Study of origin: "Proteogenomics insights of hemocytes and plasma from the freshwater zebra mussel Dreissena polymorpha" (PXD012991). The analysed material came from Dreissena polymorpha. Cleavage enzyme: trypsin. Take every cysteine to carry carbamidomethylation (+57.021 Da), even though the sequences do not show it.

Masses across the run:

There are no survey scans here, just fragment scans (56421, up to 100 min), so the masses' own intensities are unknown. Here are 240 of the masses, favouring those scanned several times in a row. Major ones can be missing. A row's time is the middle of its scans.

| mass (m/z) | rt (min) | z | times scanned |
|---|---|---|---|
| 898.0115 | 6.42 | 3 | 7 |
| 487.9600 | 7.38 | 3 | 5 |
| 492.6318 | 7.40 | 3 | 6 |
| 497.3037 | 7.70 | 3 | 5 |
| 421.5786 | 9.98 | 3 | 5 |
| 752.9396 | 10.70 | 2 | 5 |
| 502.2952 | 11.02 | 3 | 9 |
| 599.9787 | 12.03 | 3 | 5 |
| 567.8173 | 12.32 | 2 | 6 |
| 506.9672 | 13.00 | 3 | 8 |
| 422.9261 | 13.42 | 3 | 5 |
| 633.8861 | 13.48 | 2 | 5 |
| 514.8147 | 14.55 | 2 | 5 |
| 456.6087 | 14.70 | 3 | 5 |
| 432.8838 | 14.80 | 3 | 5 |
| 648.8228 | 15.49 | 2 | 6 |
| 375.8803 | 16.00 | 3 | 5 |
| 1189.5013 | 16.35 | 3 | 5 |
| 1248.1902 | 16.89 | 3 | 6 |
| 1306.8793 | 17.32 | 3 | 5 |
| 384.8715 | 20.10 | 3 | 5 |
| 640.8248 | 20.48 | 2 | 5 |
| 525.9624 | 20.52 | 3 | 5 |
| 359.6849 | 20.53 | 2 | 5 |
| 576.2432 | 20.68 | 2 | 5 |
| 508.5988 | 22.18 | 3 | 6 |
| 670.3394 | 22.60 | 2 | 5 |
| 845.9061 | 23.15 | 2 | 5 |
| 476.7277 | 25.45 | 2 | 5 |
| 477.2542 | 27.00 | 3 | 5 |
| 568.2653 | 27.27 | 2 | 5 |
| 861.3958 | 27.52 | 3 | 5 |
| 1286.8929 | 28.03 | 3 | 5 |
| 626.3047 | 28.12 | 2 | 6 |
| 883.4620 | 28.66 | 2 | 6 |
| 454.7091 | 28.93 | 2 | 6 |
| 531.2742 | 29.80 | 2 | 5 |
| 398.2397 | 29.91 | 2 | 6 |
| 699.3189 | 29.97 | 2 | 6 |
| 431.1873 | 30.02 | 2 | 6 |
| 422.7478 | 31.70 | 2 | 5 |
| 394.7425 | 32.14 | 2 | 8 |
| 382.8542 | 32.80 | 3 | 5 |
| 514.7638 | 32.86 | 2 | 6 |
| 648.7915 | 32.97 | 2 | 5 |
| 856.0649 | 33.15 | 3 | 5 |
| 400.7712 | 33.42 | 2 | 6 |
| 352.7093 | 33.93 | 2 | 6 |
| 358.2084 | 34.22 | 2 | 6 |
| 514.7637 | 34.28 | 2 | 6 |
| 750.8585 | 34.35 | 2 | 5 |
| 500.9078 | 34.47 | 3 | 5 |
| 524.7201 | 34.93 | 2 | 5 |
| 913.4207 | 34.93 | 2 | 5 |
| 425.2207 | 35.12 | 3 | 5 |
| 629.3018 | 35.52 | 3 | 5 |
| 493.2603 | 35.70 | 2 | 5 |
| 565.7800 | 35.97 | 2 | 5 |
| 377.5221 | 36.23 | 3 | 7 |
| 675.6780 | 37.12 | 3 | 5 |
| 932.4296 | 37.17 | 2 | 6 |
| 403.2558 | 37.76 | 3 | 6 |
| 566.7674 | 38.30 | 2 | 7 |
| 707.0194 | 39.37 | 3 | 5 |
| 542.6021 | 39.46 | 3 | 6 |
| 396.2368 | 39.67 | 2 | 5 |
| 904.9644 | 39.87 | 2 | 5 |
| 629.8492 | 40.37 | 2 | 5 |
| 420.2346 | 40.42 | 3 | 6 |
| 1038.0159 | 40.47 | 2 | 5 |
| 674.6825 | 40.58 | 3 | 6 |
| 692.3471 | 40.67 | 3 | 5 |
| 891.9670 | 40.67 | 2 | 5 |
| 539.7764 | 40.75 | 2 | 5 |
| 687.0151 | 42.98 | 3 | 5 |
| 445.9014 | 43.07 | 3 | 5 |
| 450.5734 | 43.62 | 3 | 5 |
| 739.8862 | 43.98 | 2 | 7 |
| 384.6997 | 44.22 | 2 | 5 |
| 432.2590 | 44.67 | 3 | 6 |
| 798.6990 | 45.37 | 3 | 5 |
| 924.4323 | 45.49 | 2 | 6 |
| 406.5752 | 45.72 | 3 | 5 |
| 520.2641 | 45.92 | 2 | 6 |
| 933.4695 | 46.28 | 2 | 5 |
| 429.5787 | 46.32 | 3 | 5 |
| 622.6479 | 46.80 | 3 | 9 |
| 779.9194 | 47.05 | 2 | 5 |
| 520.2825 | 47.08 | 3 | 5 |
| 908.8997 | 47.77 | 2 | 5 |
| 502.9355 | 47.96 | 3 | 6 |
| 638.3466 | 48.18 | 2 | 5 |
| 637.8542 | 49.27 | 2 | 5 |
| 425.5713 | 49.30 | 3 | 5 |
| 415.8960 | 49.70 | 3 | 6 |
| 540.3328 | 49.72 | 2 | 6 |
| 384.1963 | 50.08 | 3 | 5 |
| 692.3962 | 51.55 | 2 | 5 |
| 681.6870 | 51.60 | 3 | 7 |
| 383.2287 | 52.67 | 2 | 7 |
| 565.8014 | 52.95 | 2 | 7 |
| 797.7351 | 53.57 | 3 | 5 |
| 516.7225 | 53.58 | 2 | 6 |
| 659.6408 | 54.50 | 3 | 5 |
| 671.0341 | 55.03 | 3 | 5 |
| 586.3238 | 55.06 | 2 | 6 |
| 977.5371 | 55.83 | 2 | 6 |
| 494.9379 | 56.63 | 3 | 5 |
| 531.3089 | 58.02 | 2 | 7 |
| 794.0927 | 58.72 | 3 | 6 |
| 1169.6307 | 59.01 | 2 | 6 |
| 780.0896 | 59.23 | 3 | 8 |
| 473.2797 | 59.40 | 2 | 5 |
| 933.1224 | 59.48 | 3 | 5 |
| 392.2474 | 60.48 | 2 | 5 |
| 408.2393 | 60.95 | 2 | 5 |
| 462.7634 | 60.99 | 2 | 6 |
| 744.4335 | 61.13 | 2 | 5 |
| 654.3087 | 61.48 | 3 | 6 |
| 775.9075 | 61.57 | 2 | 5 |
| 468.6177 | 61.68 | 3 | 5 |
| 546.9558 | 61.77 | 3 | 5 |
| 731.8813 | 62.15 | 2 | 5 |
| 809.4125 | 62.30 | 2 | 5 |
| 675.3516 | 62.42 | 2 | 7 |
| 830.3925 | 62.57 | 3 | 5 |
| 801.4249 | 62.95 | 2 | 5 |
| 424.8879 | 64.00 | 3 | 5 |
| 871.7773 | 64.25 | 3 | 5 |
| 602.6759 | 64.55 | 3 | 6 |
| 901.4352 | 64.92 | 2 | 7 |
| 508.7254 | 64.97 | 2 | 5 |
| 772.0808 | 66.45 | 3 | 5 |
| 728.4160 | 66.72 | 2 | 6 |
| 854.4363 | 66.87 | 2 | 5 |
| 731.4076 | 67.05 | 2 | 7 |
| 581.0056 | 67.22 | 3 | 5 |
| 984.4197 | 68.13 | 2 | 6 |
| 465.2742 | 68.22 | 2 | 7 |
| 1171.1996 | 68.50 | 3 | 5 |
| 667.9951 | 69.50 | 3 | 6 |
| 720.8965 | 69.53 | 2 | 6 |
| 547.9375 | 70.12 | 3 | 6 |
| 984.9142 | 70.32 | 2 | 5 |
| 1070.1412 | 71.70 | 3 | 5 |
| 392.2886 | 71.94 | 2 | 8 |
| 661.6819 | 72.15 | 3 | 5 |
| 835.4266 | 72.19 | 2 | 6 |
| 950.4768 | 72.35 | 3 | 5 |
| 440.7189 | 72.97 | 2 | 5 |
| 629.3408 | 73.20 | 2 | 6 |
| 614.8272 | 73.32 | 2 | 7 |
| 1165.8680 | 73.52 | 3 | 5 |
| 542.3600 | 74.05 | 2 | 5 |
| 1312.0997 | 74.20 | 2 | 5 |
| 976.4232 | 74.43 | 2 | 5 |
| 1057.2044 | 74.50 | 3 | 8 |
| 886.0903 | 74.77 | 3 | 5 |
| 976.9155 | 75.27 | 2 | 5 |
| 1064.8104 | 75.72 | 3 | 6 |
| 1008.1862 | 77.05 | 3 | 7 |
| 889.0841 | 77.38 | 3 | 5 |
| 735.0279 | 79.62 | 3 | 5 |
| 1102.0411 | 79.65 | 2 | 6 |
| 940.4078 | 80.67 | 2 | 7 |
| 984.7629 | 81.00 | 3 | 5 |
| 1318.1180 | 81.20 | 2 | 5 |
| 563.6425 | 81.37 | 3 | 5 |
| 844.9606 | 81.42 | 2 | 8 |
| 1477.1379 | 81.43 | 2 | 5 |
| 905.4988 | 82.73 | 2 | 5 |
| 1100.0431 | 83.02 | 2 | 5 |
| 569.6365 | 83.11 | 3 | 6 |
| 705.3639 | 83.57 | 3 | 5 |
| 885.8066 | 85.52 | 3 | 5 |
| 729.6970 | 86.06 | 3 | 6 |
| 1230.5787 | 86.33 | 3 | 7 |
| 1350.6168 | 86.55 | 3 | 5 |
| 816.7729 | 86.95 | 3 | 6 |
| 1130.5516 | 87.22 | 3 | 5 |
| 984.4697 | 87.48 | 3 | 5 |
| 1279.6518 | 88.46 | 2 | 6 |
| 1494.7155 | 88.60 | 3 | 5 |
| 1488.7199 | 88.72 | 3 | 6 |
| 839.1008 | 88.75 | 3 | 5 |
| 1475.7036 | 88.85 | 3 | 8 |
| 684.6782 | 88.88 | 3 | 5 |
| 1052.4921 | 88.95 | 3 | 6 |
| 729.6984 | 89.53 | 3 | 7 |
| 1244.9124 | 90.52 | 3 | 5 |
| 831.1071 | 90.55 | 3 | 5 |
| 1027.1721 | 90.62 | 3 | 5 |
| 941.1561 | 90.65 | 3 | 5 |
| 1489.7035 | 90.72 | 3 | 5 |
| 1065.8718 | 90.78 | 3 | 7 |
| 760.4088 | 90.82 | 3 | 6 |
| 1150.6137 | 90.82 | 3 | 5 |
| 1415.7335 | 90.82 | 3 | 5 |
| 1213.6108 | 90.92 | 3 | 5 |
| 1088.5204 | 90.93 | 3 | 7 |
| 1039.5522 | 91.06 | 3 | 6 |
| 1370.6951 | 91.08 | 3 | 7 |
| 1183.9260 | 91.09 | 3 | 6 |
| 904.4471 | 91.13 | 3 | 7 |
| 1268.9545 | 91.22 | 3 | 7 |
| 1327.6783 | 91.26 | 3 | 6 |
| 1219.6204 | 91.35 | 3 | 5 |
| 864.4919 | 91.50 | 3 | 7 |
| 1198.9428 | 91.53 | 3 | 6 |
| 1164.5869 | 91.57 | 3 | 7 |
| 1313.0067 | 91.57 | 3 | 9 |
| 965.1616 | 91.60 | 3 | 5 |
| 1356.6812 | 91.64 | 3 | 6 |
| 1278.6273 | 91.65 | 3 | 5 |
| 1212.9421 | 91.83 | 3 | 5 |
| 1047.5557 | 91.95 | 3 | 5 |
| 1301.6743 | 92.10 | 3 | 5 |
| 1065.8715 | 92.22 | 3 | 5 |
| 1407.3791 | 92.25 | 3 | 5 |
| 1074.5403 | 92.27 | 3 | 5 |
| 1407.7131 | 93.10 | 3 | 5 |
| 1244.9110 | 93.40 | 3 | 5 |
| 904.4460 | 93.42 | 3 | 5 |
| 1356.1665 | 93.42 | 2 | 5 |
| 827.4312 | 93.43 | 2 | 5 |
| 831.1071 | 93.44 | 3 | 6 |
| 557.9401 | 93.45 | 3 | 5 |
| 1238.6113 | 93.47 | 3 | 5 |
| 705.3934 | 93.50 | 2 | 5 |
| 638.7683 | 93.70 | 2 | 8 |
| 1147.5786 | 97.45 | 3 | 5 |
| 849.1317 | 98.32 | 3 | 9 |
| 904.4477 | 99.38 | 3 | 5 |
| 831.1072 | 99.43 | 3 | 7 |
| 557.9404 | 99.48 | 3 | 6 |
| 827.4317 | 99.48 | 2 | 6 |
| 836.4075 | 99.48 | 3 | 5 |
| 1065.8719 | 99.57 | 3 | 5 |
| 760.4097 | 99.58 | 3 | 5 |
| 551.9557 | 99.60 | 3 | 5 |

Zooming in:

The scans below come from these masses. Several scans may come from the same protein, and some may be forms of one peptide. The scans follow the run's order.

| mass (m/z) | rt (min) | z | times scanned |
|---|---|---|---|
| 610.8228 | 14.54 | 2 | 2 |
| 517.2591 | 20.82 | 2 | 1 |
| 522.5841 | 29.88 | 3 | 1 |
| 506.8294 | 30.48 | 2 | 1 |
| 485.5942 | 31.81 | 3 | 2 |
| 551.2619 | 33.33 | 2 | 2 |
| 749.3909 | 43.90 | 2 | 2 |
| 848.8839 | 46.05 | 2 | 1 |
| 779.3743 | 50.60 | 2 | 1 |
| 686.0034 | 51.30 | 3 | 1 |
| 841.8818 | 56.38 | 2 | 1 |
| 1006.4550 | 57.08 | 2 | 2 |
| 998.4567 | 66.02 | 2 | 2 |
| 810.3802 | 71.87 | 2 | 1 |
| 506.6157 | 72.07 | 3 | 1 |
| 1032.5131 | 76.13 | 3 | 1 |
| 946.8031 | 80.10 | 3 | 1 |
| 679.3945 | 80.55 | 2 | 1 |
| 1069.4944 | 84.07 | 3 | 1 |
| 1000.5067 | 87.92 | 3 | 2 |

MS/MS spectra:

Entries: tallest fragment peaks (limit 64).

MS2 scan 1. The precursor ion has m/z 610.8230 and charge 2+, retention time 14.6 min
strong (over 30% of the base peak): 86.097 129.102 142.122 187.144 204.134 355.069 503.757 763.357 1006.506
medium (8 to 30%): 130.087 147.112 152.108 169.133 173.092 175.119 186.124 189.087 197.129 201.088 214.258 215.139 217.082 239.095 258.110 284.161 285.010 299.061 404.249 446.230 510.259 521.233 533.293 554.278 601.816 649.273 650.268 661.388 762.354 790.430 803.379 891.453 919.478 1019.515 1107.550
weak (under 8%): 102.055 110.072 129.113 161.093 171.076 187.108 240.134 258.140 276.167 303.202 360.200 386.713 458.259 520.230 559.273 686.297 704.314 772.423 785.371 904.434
Explained peaks: y1 147.112; y2 204.134; y3 303.202; y4 404.249; y5 533.293; y6 661.388; y7 790.430; y8 919.478; y9 1006.506; y9^2 503.757; y10 1107.550; y10^2 554.278; b2 215.139; y1-H2O 129.102; y1-NH3 130.087; y2-H2O 186.124; y2-NH3 187.108; y7-H2O 772.423; y7-H2O^2 386.713; b2-H2O 197.129; b3-H2O 284.161; a2 187.144; precursor-H2O^2 601.816; internal TS-CO 161.093; internal TS-H2O 171.076; internal TS 189.087; internal SE 217.082; internal KETV 458.259; imm(L/I) 86.097; imm(E) 102.055
Putative peptide: LTSEEKETVGK
Match confidence: high, 99%
From: Tr-type G domain-containing protein (DPMN_107685, A0A9D4K7C8)
Probably co-isolated: AEGAKLECGGAR, 2+, precursor 609.80. Ions: y1 175.119; b2 201.088; b3 258.110; y4 360.200; y5 520.230; y6 649.273; y7 762.354

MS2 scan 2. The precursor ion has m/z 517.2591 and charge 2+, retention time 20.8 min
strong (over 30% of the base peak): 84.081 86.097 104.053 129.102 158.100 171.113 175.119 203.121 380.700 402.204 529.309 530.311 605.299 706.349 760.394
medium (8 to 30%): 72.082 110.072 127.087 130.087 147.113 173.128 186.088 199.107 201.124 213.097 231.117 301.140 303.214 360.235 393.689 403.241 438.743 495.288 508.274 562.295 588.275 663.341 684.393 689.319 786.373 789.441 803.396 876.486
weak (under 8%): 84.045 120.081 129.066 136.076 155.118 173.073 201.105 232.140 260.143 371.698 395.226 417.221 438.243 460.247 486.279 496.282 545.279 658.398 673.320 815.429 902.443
Explained peaks: y1 175.119; y2 232.140; y3 403.241; y5 605.299; y6 706.349; y7 803.396; y7^2 402.204; b2 231.117; y5-NH3 588.275; y6-NH3 689.319; y7-NH3 786.373; y7-NH3^2 393.689; a2 203.121; imm(V) 72.082; imm(M) 104.053
Putative peptide: MVPTSDK[Carbamyl]GR
Match confidence: medium, 80%
From: Tr-type G domain-containing protein (DPMN_107685, A0A9D4K7C8), if the peptide is right

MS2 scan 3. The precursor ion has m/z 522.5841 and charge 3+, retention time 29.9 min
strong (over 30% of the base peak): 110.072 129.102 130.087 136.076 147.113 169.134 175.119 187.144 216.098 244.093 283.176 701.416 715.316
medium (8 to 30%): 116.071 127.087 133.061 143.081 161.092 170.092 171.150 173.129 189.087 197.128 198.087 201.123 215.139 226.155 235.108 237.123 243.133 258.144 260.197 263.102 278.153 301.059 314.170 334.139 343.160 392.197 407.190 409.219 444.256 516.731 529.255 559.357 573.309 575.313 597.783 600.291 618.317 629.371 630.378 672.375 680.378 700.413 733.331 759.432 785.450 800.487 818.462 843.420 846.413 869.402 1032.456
Explained peaks: none made
Putative peptide: unidentified

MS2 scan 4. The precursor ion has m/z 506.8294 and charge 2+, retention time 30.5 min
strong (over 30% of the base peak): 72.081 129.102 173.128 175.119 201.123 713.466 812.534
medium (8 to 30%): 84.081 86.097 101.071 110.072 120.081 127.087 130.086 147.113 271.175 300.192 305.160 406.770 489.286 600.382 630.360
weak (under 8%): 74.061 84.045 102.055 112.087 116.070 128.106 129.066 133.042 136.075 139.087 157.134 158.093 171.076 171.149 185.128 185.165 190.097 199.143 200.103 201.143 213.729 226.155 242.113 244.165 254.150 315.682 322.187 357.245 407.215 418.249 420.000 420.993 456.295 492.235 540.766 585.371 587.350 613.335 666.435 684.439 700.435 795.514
Explained peaks: y1 147.113; y3 357.245; y5 600.382; y6 713.466; y7 812.534; y7^2 406.770; b2 201.123; b3 300.192; y1-H2O 129.102; y1-NH3 130.086; y7-NH3 795.514; a1 74.061; a2 173.128; internal VV-CO 171.149; internal VV 199.143; internal VLSR 456.295; imm(V) 72.081; imm(K-NH3) 84.081; imm(L/I) 86.097; imm(R-NH3) 112.087
Putative peptide: TVVLSRPLK
Match confidence: high, 98%
From: Uncharacterized protein (DPMN_044458, A0A9D4HWH5)

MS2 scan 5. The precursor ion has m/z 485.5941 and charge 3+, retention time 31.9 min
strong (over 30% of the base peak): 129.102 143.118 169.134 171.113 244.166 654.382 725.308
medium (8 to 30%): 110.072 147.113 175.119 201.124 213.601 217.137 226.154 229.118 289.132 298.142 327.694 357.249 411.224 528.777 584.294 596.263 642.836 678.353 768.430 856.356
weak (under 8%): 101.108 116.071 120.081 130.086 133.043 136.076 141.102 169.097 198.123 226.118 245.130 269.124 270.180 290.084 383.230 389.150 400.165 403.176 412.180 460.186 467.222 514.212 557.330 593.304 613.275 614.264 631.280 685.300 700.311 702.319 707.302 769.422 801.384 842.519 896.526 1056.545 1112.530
Explained peaks: y1 147.113; y2 244.166; y3 357.249; y5 557.330; y6 654.382; y6^2 327.694; y7 768.430; y8 896.526; y9 1056.545; y9^2 528.777; y10^2 593.304; y11^2 642.836; y12^2 678.353; b2 171.113; b3 270.180; b7 801.384; y1-H2O 129.102; y1-NH3 130.086; y2-H2O 226.154; y10-H2O^2 584.294; a2 143.118; internal PA-CO 141.102; internal PA 169.097; internal VE-CO 201.124; internal VE 229.118; internal CK 289.132; internal PAE 298.142; internal VEC 389.150; internal CKN 403.176; internal PAEL 411.224; internal NPAE 412.180; internal AVEC 460.186; imm(K) 101.108; imm(C(cam)) 133.043
Putative peptide: VAVECKNPAELPK
Match confidence: high, 99%
From: Tr-type G domain-containing protein (DPMN_107685, A0A9D4K7C8)

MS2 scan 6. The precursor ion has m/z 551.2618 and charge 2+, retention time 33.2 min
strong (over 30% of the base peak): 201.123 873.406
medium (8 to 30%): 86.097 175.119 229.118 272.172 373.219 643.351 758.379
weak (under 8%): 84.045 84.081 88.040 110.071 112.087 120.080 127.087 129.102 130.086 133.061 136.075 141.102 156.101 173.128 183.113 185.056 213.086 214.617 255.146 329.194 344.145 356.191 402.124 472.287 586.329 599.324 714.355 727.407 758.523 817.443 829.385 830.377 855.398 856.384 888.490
Explained peaks: y1 175.119; y2 272.172; y3 373.219; y4 472.287; y5 586.329; y6 643.351; y7 758.379; y8 873.406; b2 229.118; b3 344.145; y2-NH3 255.146; y3-NH3 356.191; y8-H2O 855.398; y8-NH3 856.384; a1 88.040; a2 201.123; internal DDGN 402.124; imm(L/I) 86.097; imm(R-NH3) 112.087
Putative peptide: DIDDGNVTPR
Match confidence: high, 99%
From: Tr-type G domain-containing protein (DPMN_107685, A0A9D4K7C8)

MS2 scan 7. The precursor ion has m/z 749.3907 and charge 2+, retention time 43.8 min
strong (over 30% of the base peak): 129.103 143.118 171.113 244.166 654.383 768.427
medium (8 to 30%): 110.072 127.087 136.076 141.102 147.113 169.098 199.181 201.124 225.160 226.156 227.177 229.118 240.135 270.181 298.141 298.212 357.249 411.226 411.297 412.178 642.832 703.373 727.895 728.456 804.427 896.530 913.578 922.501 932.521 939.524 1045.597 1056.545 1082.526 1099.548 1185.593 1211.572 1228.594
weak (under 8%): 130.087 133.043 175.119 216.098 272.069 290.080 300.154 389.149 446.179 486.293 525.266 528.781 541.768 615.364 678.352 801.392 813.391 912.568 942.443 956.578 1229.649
Against scan 5, this peptide measures about 43.01 Da heavier. The peaks in common include that scan's b2, b3, y1, y2, y3, y6 and y7. Shifted by that mass: scan 5's y8 to 939.524, y9 to 1099.548.
Explained peaks: y1 147.113; y2 244.166; y3 357.249; y4 486.293; y6 654.383; y7 768.427; y8 939.524; y9 1099.548; y10 1228.594; b2 171.113; b3 270.181; y1-H2O 129.103; y1-NH3 130.087; y2-H2O 226.156; y8-NH3 922.501; y9-NH3 1082.526; y9-NH3^2 541.768; y10-NH3 1211.572; a2 143.118; internal PA-CO 141.102; internal PA 169.098; internal VE-CO 201.124; internal VE 229.118; internal EC-H2O 272.069; internal EC 290.080; internal PAE 298.141; internal AVE 300.154; internal VEC 389.149; internal PAEL 411.226; internal CK[Carbamyl]N 446.179; imm(C(cam)) 133.043
Putative peptide: VAVECK[Carbamyl]NPAELPK
Match confidence: fairly high, 90%
From: Tr-type G domain-containing protein (DPMN_107685, A0A9D4K7C8)

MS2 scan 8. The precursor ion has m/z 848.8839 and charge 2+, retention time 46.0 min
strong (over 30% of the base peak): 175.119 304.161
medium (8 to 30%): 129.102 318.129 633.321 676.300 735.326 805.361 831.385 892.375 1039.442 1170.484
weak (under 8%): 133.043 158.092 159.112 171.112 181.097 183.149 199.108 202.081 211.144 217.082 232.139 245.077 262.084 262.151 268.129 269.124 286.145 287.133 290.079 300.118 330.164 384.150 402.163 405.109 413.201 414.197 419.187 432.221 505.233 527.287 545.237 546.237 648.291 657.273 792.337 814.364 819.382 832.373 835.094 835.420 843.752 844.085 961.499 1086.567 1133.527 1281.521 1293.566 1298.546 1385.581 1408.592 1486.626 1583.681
Explained peaks: y1 175.119; y2 262.151; y5 505.233; y7 676.300; y9 892.375; y10 1039.442; y11 1170.484; y12 1298.546; y13 1385.581; y14 1486.626; y15 1583.681; y15^2 792.337; b2 211.144; b5 527.287; y1-NH3 158.092; y12-NH3 1281.521; a2 183.149; internal PTSQ 414.197; internal PTSQM 545.237
Putative peptide: IPTSQMFSEGNGGESR
Match confidence: high, 99%
From: Uncharacterized protein (DPMN_044458, A0A9D4HWH5)
Probably co-isolated: CEDCGDLLSSEAEGR, 2+, precursor 849.34. Ions: y2 232.139; b2 290.079; b3 405.109; y4 432.221; y6 648.291; y7 735.326; y9 961.499; y12 1293.566; y13 1408.592

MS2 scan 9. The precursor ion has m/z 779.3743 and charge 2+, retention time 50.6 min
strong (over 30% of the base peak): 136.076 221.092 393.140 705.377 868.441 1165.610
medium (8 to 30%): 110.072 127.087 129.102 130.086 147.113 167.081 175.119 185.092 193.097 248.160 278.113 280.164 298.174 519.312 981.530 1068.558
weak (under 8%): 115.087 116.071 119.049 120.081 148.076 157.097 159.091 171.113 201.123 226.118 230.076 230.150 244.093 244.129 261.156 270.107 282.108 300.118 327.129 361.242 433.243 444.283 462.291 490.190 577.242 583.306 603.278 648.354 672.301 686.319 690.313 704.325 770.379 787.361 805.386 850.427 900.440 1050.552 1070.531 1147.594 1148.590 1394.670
Explained peaks: y1 147.113; y2 248.160; y3 361.242; y4 462.291; y5 519.312; y6 648.354; y7 705.377; y8 868.441; y9 981.530; y10 1068.558; y11 1165.610; y11^2 583.306; y14 1394.670; b2 221.092; b3 278.113; b4 393.140; b5 490.190; b7 690.313; y1-H2O 129.102; y1-NH3 130.086; y2-H2O 230.150; y4-H2O 444.283; y8-H2O 850.427; y10-H2O 1050.552; y11-H2O 1147.594; y11-NH3 1148.590; b7-H2O 672.301; a2 193.097; precursor-H2O^2 770.379; internal PS-CO 157.097; internal PS-H2O 167.081; internal PS 185.092; internal SI 201.123; internal GGD 230.076; internal GEG 244.093; internal GDP 270.107; internal PSI-H2O 280.164; internal DPS-H2O 282.108; internal PSI 298.174; internal DPS 300.118; internal GGDP 327.129; imm(Y) 136.076
Putative peptide: YGGDPSIYGEGTLTK
Match confidence: high, 99%
From: Uncharacterized protein (DPMN_044458, A0A9D4HWH5)

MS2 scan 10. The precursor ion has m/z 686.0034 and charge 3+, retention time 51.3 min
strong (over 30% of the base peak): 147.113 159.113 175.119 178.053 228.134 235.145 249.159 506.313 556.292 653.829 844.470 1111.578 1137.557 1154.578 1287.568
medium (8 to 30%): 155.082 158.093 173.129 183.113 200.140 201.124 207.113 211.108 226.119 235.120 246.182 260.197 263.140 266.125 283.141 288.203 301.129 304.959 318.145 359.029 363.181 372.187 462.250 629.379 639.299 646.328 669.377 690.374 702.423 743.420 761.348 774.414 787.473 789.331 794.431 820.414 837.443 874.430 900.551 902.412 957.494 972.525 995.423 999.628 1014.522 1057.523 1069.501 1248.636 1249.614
Explained peaks: y1 175.119; y3 363.181; y4 462.250; y6 690.374; y7 837.443; y9 1057.523; y10 1154.578; y11^2 646.328; b2 228.134; b7 902.412; y1-NH3 158.093; y7-NH3 820.414; y10-NH3 1137.557; b2-NH3 211.108; a2 200.140; a7 874.430; internal PGY 318.145
Putative peptide: INMDKYHPGYFGK[Carbamyl]VGMR
Match confidence: fairly high, 85%
From: Large ribosomal subunit protein uL15 (DPMN_008500, A0A9D4RZA9)

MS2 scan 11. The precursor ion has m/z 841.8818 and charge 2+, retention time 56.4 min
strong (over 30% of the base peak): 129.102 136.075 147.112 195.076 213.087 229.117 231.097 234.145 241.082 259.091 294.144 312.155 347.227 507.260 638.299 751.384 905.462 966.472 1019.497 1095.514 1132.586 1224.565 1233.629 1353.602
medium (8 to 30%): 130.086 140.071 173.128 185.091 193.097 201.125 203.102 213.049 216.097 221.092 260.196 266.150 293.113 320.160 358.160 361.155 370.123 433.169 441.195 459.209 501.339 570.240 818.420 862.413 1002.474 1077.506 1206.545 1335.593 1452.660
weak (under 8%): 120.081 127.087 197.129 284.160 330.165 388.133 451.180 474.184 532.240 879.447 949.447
Explained peaks: y1 147.112; y2 234.145; y3 347.227; y4 507.260; y5 638.299; y6 751.384; y7 879.447; y8 966.472; y9 1095.514; y10 1224.565; y11 1353.602; y12 1452.660; b2 231.097; b3 330.165; b4 459.209; y1-H2O 129.102; y1-NH3 130.086; y7-NH3 862.413; y8-NH3 949.447; y9-H2O 1077.506; y10-H2O 1206.545; y11-H2O 1335.593; b2-H2O 213.087; b3-H2O 312.155; b4-H2O 441.195; b5-H2O 570.240; a2 203.102; internal TV-CO 173.128; internal TV 201.125; internal SQ 216.097; internal VE 229.117; internal EE-H2O 241.082; internal EE 259.091; internal VEE 358.160; internal CLS 361.155; internal EEE-H2O 370.123; internal EEE 388.133; internal EESQ 474.184
Putative peptide: ETVEEESQIMCLSK
Match confidence: high, 99%
From: Tr-type G domain-containing protein (DPMN_107685, A0A9D4K7C8)
Probably co-isolated: VGYETINSSDDQILK, 2+, precursor 841.42. Ions: y2 260.196; b3 320.160; y4 501.339; y7 818.420; y8 905.462; y9 1019.497; y10 1132.586; y11 1233.629

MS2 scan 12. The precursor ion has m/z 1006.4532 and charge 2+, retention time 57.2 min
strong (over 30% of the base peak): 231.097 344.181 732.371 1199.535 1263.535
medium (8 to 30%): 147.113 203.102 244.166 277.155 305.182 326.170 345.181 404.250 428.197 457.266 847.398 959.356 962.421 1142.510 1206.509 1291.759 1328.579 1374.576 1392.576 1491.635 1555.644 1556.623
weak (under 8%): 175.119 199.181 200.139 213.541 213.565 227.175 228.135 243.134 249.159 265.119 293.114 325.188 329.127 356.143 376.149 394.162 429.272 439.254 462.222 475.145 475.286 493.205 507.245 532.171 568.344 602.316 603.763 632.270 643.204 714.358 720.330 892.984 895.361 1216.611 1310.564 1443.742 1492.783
Explained peaks: y1 147.113; y3 305.182; y4 404.250; y5 475.286; y7 732.371; y8 847.398; y9 962.421; y11 1206.509; y11^2 603.763; y12 1263.535; y12^2 632.270; y13 1392.576; y14 1555.644; b2 231.097; b3 344.181; b4 457.266; y7-H2O 714.358; y11-CH4SO 1142.510; y12-CH4SO 1199.535; y13-CH4SO 1328.579; y13-H2O 1374.576; y14-CH4SO 1491.635; b3-H2O 326.170; b4-H2O 439.254; b5-H2O 602.316; a2 203.102; a4 429.272; internal LL-CO 199.181; internal LL 227.175; internal AVG 228.135; internal EL 243.134; internal LY-CO 249.159; internal YE-CO 265.119; internal LY 277.155; internal YE 293.114; internal PCA 329.127; internal PCAV 428.197; internal PM[Oxidation]DD 475.145
Putative peptide: TELLYEGPM[Oxidation]DDPCAVGTK
Match confidence: high, 99%
From: Tr-type G domain-containing protein (DPMN_107685, A0A9D4K7C8)

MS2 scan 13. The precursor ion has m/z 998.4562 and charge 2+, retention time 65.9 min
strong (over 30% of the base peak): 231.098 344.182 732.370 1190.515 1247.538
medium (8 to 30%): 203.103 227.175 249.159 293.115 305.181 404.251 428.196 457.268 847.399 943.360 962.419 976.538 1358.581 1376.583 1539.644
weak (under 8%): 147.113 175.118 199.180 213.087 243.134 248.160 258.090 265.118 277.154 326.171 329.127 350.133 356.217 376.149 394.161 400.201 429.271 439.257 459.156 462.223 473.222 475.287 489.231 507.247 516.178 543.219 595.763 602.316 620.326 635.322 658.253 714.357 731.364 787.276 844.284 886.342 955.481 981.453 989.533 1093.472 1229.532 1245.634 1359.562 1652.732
Compared with scan 12, this peptide measures about 15.99 Da lighter. Recurring here: scan 12's b4, y1, y3, y4, y5, y7, y8 and y9. Moved by the same mass, divided by the ion's charge: that scan's y11 to 1190.515, y11^2 to 595.763, y12 to 1247.538, y13 to 1376.583, y14 to 1539.644.
Explained peaks: y1 147.113; y2 248.160; y3 305.181; y4 404.251; y5 475.287; y6 635.322; y7 732.370; y8 847.399; y9 962.419; y10 1093.472; y11 1190.515; y11^2 595.763; y12 1247.538; y13 1376.583; y14 1539.644; y15 1652.732; b2 231.098; b3 344.182; b4 457.268; b5 620.326; y7-H2O 714.357; y12-H2O 1229.532; y13-H2O 1358.581; y13-NH3 1359.562; b2-H2O 213.087; b3-H2O 326.171; b4-H2O 439.257; b5-H2O 602.316; b6-H2O 731.364; a2 203.103; a4 429.271; internal LL-CO 199.180; internal LL 227.175; internal EL 243.134; internal LY-CO 249.159; internal PC 258.090; internal YE-CO 265.118; internal LY 277.154; internal YE 293.115; internal PCA 329.127; internal YEG 350.133; internal ELL 356.217; internal PCAV 428.196; internal PMDD 459.156
Putative peptide: TELLYEGPMDDPCAVGTK
Match confidence: high, 99%
From: Tr-type G domain-containing protein (DPMN_107685, A0A9D4K7C8)

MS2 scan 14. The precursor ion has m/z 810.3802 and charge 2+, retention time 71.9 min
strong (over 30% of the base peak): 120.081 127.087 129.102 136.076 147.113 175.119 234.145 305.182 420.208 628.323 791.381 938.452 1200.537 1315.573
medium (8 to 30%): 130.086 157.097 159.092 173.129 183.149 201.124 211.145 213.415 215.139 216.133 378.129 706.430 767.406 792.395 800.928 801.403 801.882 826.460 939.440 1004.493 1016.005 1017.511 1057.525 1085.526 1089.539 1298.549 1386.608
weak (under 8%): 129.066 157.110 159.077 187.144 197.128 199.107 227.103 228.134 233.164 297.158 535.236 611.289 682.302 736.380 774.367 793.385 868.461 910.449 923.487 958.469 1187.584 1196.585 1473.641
Explained peaks: y1 147.113; y2 234.145; y3 305.182; y4 420.208; y5 535.236; y6 682.302; b5 628.323; b6 791.381; b7 938.452; b8 1085.526; b9 1200.537; b10 1315.573; b11 1386.608; b12 1473.641; y1-H2O 129.102; y1-NH3 130.086; y2-H2O 216.133; b5-NH3 611.289; b10-NH3 1298.549; a8 1057.525; internal AS 159.077; internal FDD 378.129; imm(F) 120.081; imm(Y) 136.076; imm(W) 159.092
Putative peptide: RLWGDYFFDDASK
Match confidence: high, 99%
From: Tr-type G domain-containing protein (DPMN_107685, A0A9D4K7C8)

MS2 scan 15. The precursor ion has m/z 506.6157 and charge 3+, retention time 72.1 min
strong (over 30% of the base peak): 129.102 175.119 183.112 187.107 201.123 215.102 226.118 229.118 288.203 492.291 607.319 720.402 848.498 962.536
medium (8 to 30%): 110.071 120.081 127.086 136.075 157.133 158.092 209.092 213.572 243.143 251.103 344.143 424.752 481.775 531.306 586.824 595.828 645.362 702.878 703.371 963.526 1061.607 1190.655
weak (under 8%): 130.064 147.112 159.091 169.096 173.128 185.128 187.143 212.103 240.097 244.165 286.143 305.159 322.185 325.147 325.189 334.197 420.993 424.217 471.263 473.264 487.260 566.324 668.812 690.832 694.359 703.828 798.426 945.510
Explained peaks: y1 175.119; y2 322.185; y4 492.291; y5 607.319; y6 720.402; y7 848.498; y7^2 424.752; y8 962.536; y8^2 481.775; y9 1061.607; y9^2 531.306; y10 1190.655; y10^2 595.828; y11^2 645.362; y12^2 702.878; b2 229.118; b7 798.426; y1-NH3 158.092; y2-NH3 305.159; y6-NH3 703.371; y8-NH3 945.510; y8-NH3^2 473.264; y10-H2O^2 586.824; y12-NH3^2 694.359; a2 201.123; internal DV-CO 187.107; internal DV 215.102; internal NK 243.143; internal DVE 344.143; imm(F) 120.081
Putative peptide: LDVEVNKLDGLFR
Match confidence: high, 99%
From: MIB/HERC2 domain-containing protein (DPMN_077952, A0A9D3YQA5)

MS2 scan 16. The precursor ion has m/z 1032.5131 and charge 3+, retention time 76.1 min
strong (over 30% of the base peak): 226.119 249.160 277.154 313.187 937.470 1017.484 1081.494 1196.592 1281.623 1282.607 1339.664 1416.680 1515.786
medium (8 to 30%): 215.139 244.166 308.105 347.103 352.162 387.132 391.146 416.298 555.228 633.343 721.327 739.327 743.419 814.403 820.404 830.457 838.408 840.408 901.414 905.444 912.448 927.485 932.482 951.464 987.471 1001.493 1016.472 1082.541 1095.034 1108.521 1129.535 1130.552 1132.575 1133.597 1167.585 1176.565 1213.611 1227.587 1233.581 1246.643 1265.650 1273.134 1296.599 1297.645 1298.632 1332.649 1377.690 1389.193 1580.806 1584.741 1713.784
Explained peaks: none made
Putative peptide: no confident match

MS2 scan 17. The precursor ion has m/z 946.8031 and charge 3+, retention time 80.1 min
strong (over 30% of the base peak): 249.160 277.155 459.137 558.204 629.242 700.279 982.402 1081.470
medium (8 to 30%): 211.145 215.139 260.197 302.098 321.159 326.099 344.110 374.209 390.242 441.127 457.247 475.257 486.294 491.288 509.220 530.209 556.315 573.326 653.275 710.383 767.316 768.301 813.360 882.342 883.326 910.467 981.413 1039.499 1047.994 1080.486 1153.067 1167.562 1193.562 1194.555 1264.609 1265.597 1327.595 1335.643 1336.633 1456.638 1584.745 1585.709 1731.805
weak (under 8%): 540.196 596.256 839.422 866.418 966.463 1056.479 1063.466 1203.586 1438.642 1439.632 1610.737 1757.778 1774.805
Explained peaks: none made
Putative peptide: no peptide assigned

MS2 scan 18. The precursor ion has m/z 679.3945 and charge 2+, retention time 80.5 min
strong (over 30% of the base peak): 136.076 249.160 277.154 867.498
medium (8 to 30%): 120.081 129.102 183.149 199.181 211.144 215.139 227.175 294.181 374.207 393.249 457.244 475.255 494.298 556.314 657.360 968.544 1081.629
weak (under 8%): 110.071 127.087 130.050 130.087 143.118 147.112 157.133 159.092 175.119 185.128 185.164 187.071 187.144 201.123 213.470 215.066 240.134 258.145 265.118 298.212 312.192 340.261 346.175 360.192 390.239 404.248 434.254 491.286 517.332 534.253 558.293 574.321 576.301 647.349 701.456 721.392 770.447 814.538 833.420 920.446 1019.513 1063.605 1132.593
Explained peaks: y1 147.112; y2 294.181; y3 393.249; y4 494.298; y5 657.360; y6 770.447; y7 867.498; y7^2 434.254; y8 968.544; y9 1081.629; b2 277.154; b3 390.239; b4 491.286; y1-H2O 129.102; y1-NH3 130.087; a2 249.160; internal PI-CO 183.149; internal LT-CO 187.144; internal TV 201.123; internal PI 211.144; internal LT 215.139; internal YT 265.118; internal LTP 312.192; internal PIY 374.207; internal TPIY 475.255; internal PIYTV 574.321; internal PIYTVF 721.392; imm(F) 120.081; imm(Y) 136.076
Putative peptide: YILTPIYTVFK
Match confidence: high, 99%
From: Tr-type G domain-containing protein (DPMN_107685, A0A9D4K7C8)
Probably co-isolated: LLLVSWISDNAK, 2+, precursor 679.89. Ions: b2 227.175; b3 340.261; y5 534.253; y7 833.420; y8 920.446; y9 1019.513; y10 1132.593

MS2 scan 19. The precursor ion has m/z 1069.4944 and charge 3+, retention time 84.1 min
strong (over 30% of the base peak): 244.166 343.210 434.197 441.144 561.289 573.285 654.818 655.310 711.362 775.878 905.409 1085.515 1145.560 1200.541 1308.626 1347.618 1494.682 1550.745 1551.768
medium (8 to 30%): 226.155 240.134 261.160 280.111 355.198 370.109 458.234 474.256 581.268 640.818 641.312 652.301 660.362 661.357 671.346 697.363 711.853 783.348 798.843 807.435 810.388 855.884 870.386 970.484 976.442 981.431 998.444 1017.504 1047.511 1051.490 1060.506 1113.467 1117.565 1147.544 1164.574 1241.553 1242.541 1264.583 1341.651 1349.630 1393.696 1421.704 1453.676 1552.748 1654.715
Explained peaks: none made
Putative peptide: no confident match

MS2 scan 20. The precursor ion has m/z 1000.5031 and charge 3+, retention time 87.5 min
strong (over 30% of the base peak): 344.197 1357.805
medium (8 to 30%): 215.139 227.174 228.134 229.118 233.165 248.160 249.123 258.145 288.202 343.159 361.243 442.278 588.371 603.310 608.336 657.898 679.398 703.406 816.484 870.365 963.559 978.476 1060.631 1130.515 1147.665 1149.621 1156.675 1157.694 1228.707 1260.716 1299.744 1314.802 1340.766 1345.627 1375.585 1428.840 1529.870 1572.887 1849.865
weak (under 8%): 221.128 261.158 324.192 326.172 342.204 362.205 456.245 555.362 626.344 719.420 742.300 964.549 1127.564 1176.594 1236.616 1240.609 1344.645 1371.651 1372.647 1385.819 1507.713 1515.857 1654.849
Explained peaks: y2 248.160; y3 361.243; y5 588.371; y6 703.406; y7 816.484; y8 963.559; y9 1149.621; y13 1654.849; b2 215.139; b3 362.205; b12 1344.645; b16 1849.865; b3-H2O 344.197; internal IDN 343.159; internal IDNI 456.245
Putative peptide: ITFLSSDSDHLQFTEQWFIDNIITK via the M+1 peak
Match confidence: fairly high, 90%
From: Palmitoyl-protein thioesterase 1 (DPMN_073926, A0A9D3YGQ0)

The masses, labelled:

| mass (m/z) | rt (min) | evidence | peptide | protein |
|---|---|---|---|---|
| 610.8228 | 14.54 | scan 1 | LTSEEKETVGK | Tr-type G domain-containing protein (A0A9D4K7C8) |
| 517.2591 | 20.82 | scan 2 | MVPTSDK[Carbamyl]GR (uncertain) | Tr-type G domain-containing protein (A0A9D4K7C8), if the peptide is right |
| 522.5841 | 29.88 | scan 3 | unlabelled | - |
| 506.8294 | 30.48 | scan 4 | TVVLSRPLK | Uncharacterized protein (A0A9D4HWH5) |
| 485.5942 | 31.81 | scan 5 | VAVECKNPAELPK | Tr-type G domain-containing protein (A0A9D4K7C8) |
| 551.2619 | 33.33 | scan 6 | DIDDGNVTPR | Tr-type G domain-containing protein (A0A9D4K7C8) |
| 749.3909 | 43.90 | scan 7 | VAVECK[Carbamyl]NPAELPK | Tr-type G domain-containing protein (A0A9D4K7C8) |
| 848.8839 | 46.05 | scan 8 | IPTSQMFSEGNGGESR | Uncharacterized protein (A0A9D4HWH5) |
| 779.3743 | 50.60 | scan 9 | YGGDPSIYGEGTLTK | Uncharacterized protein (A0A9D4HWH5) |
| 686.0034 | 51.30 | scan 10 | INMDKYHPGYFGK[Carbamyl]VGMR | Large ribosomal subunit protein uL15 (A0A9D4RZA9) |
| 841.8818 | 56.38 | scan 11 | ETVEEESQIMCLSK | Tr-type G domain-containing protein (A0A9D4K7C8) |
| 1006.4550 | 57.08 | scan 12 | TELLYEGPM[Oxidation]DDPCAVGTK | Tr-type G domain-containing protein (A0A9D4K7C8) |
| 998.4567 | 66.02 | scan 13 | TELLYEGPMDDPCAVGTK | Tr-type G domain-containing protein (A0A9D4K7C8) |
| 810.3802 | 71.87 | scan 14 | RLWGDYFFDDASK | Tr-type G domain-containing protein (A0A9D4K7C8) |
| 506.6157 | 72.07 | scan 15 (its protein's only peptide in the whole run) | LDVEVNKLDGLFR | MIB/HERC2 domain-containing protein (A0A9D3YQA5) (rests on one peptide) |
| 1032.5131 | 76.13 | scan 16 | unlabelled | - |
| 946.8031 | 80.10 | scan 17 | unlabelled | - |
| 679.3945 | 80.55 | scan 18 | YILTPIYTVFK | Tr-type G domain-containing protein (A0A9D4K7C8) |
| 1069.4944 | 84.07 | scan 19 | unlabelled | - |
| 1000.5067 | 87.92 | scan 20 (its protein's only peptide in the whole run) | ITFLSSDSDHLQFTEQWFIDNIITK via the M+1 peak | Palmitoyl-protein thioesterase 1 (A0A9D3YGQ0) (rests on one peptide) |

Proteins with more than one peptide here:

- Scans 1, 5, 6, 7, 11, 12, 13, 14 and 18: 7 peptides of Tr-type G domain-containing protein (DPMN_107685, A0A9D4K7C8). These scans cover residues 248-260, 281-291, 317-327, 363-380, 501-513, 575-588 and 610-619 of its 689 residues. Scan 2 may belong here too.
- Scans 4, 8 and 9: 3 peptides of Uncharacterized protein (DPMN_044458, A0A9D4HWH5). These scans cover residues 178-193, 275-289 and 464-472 of its 793 residues.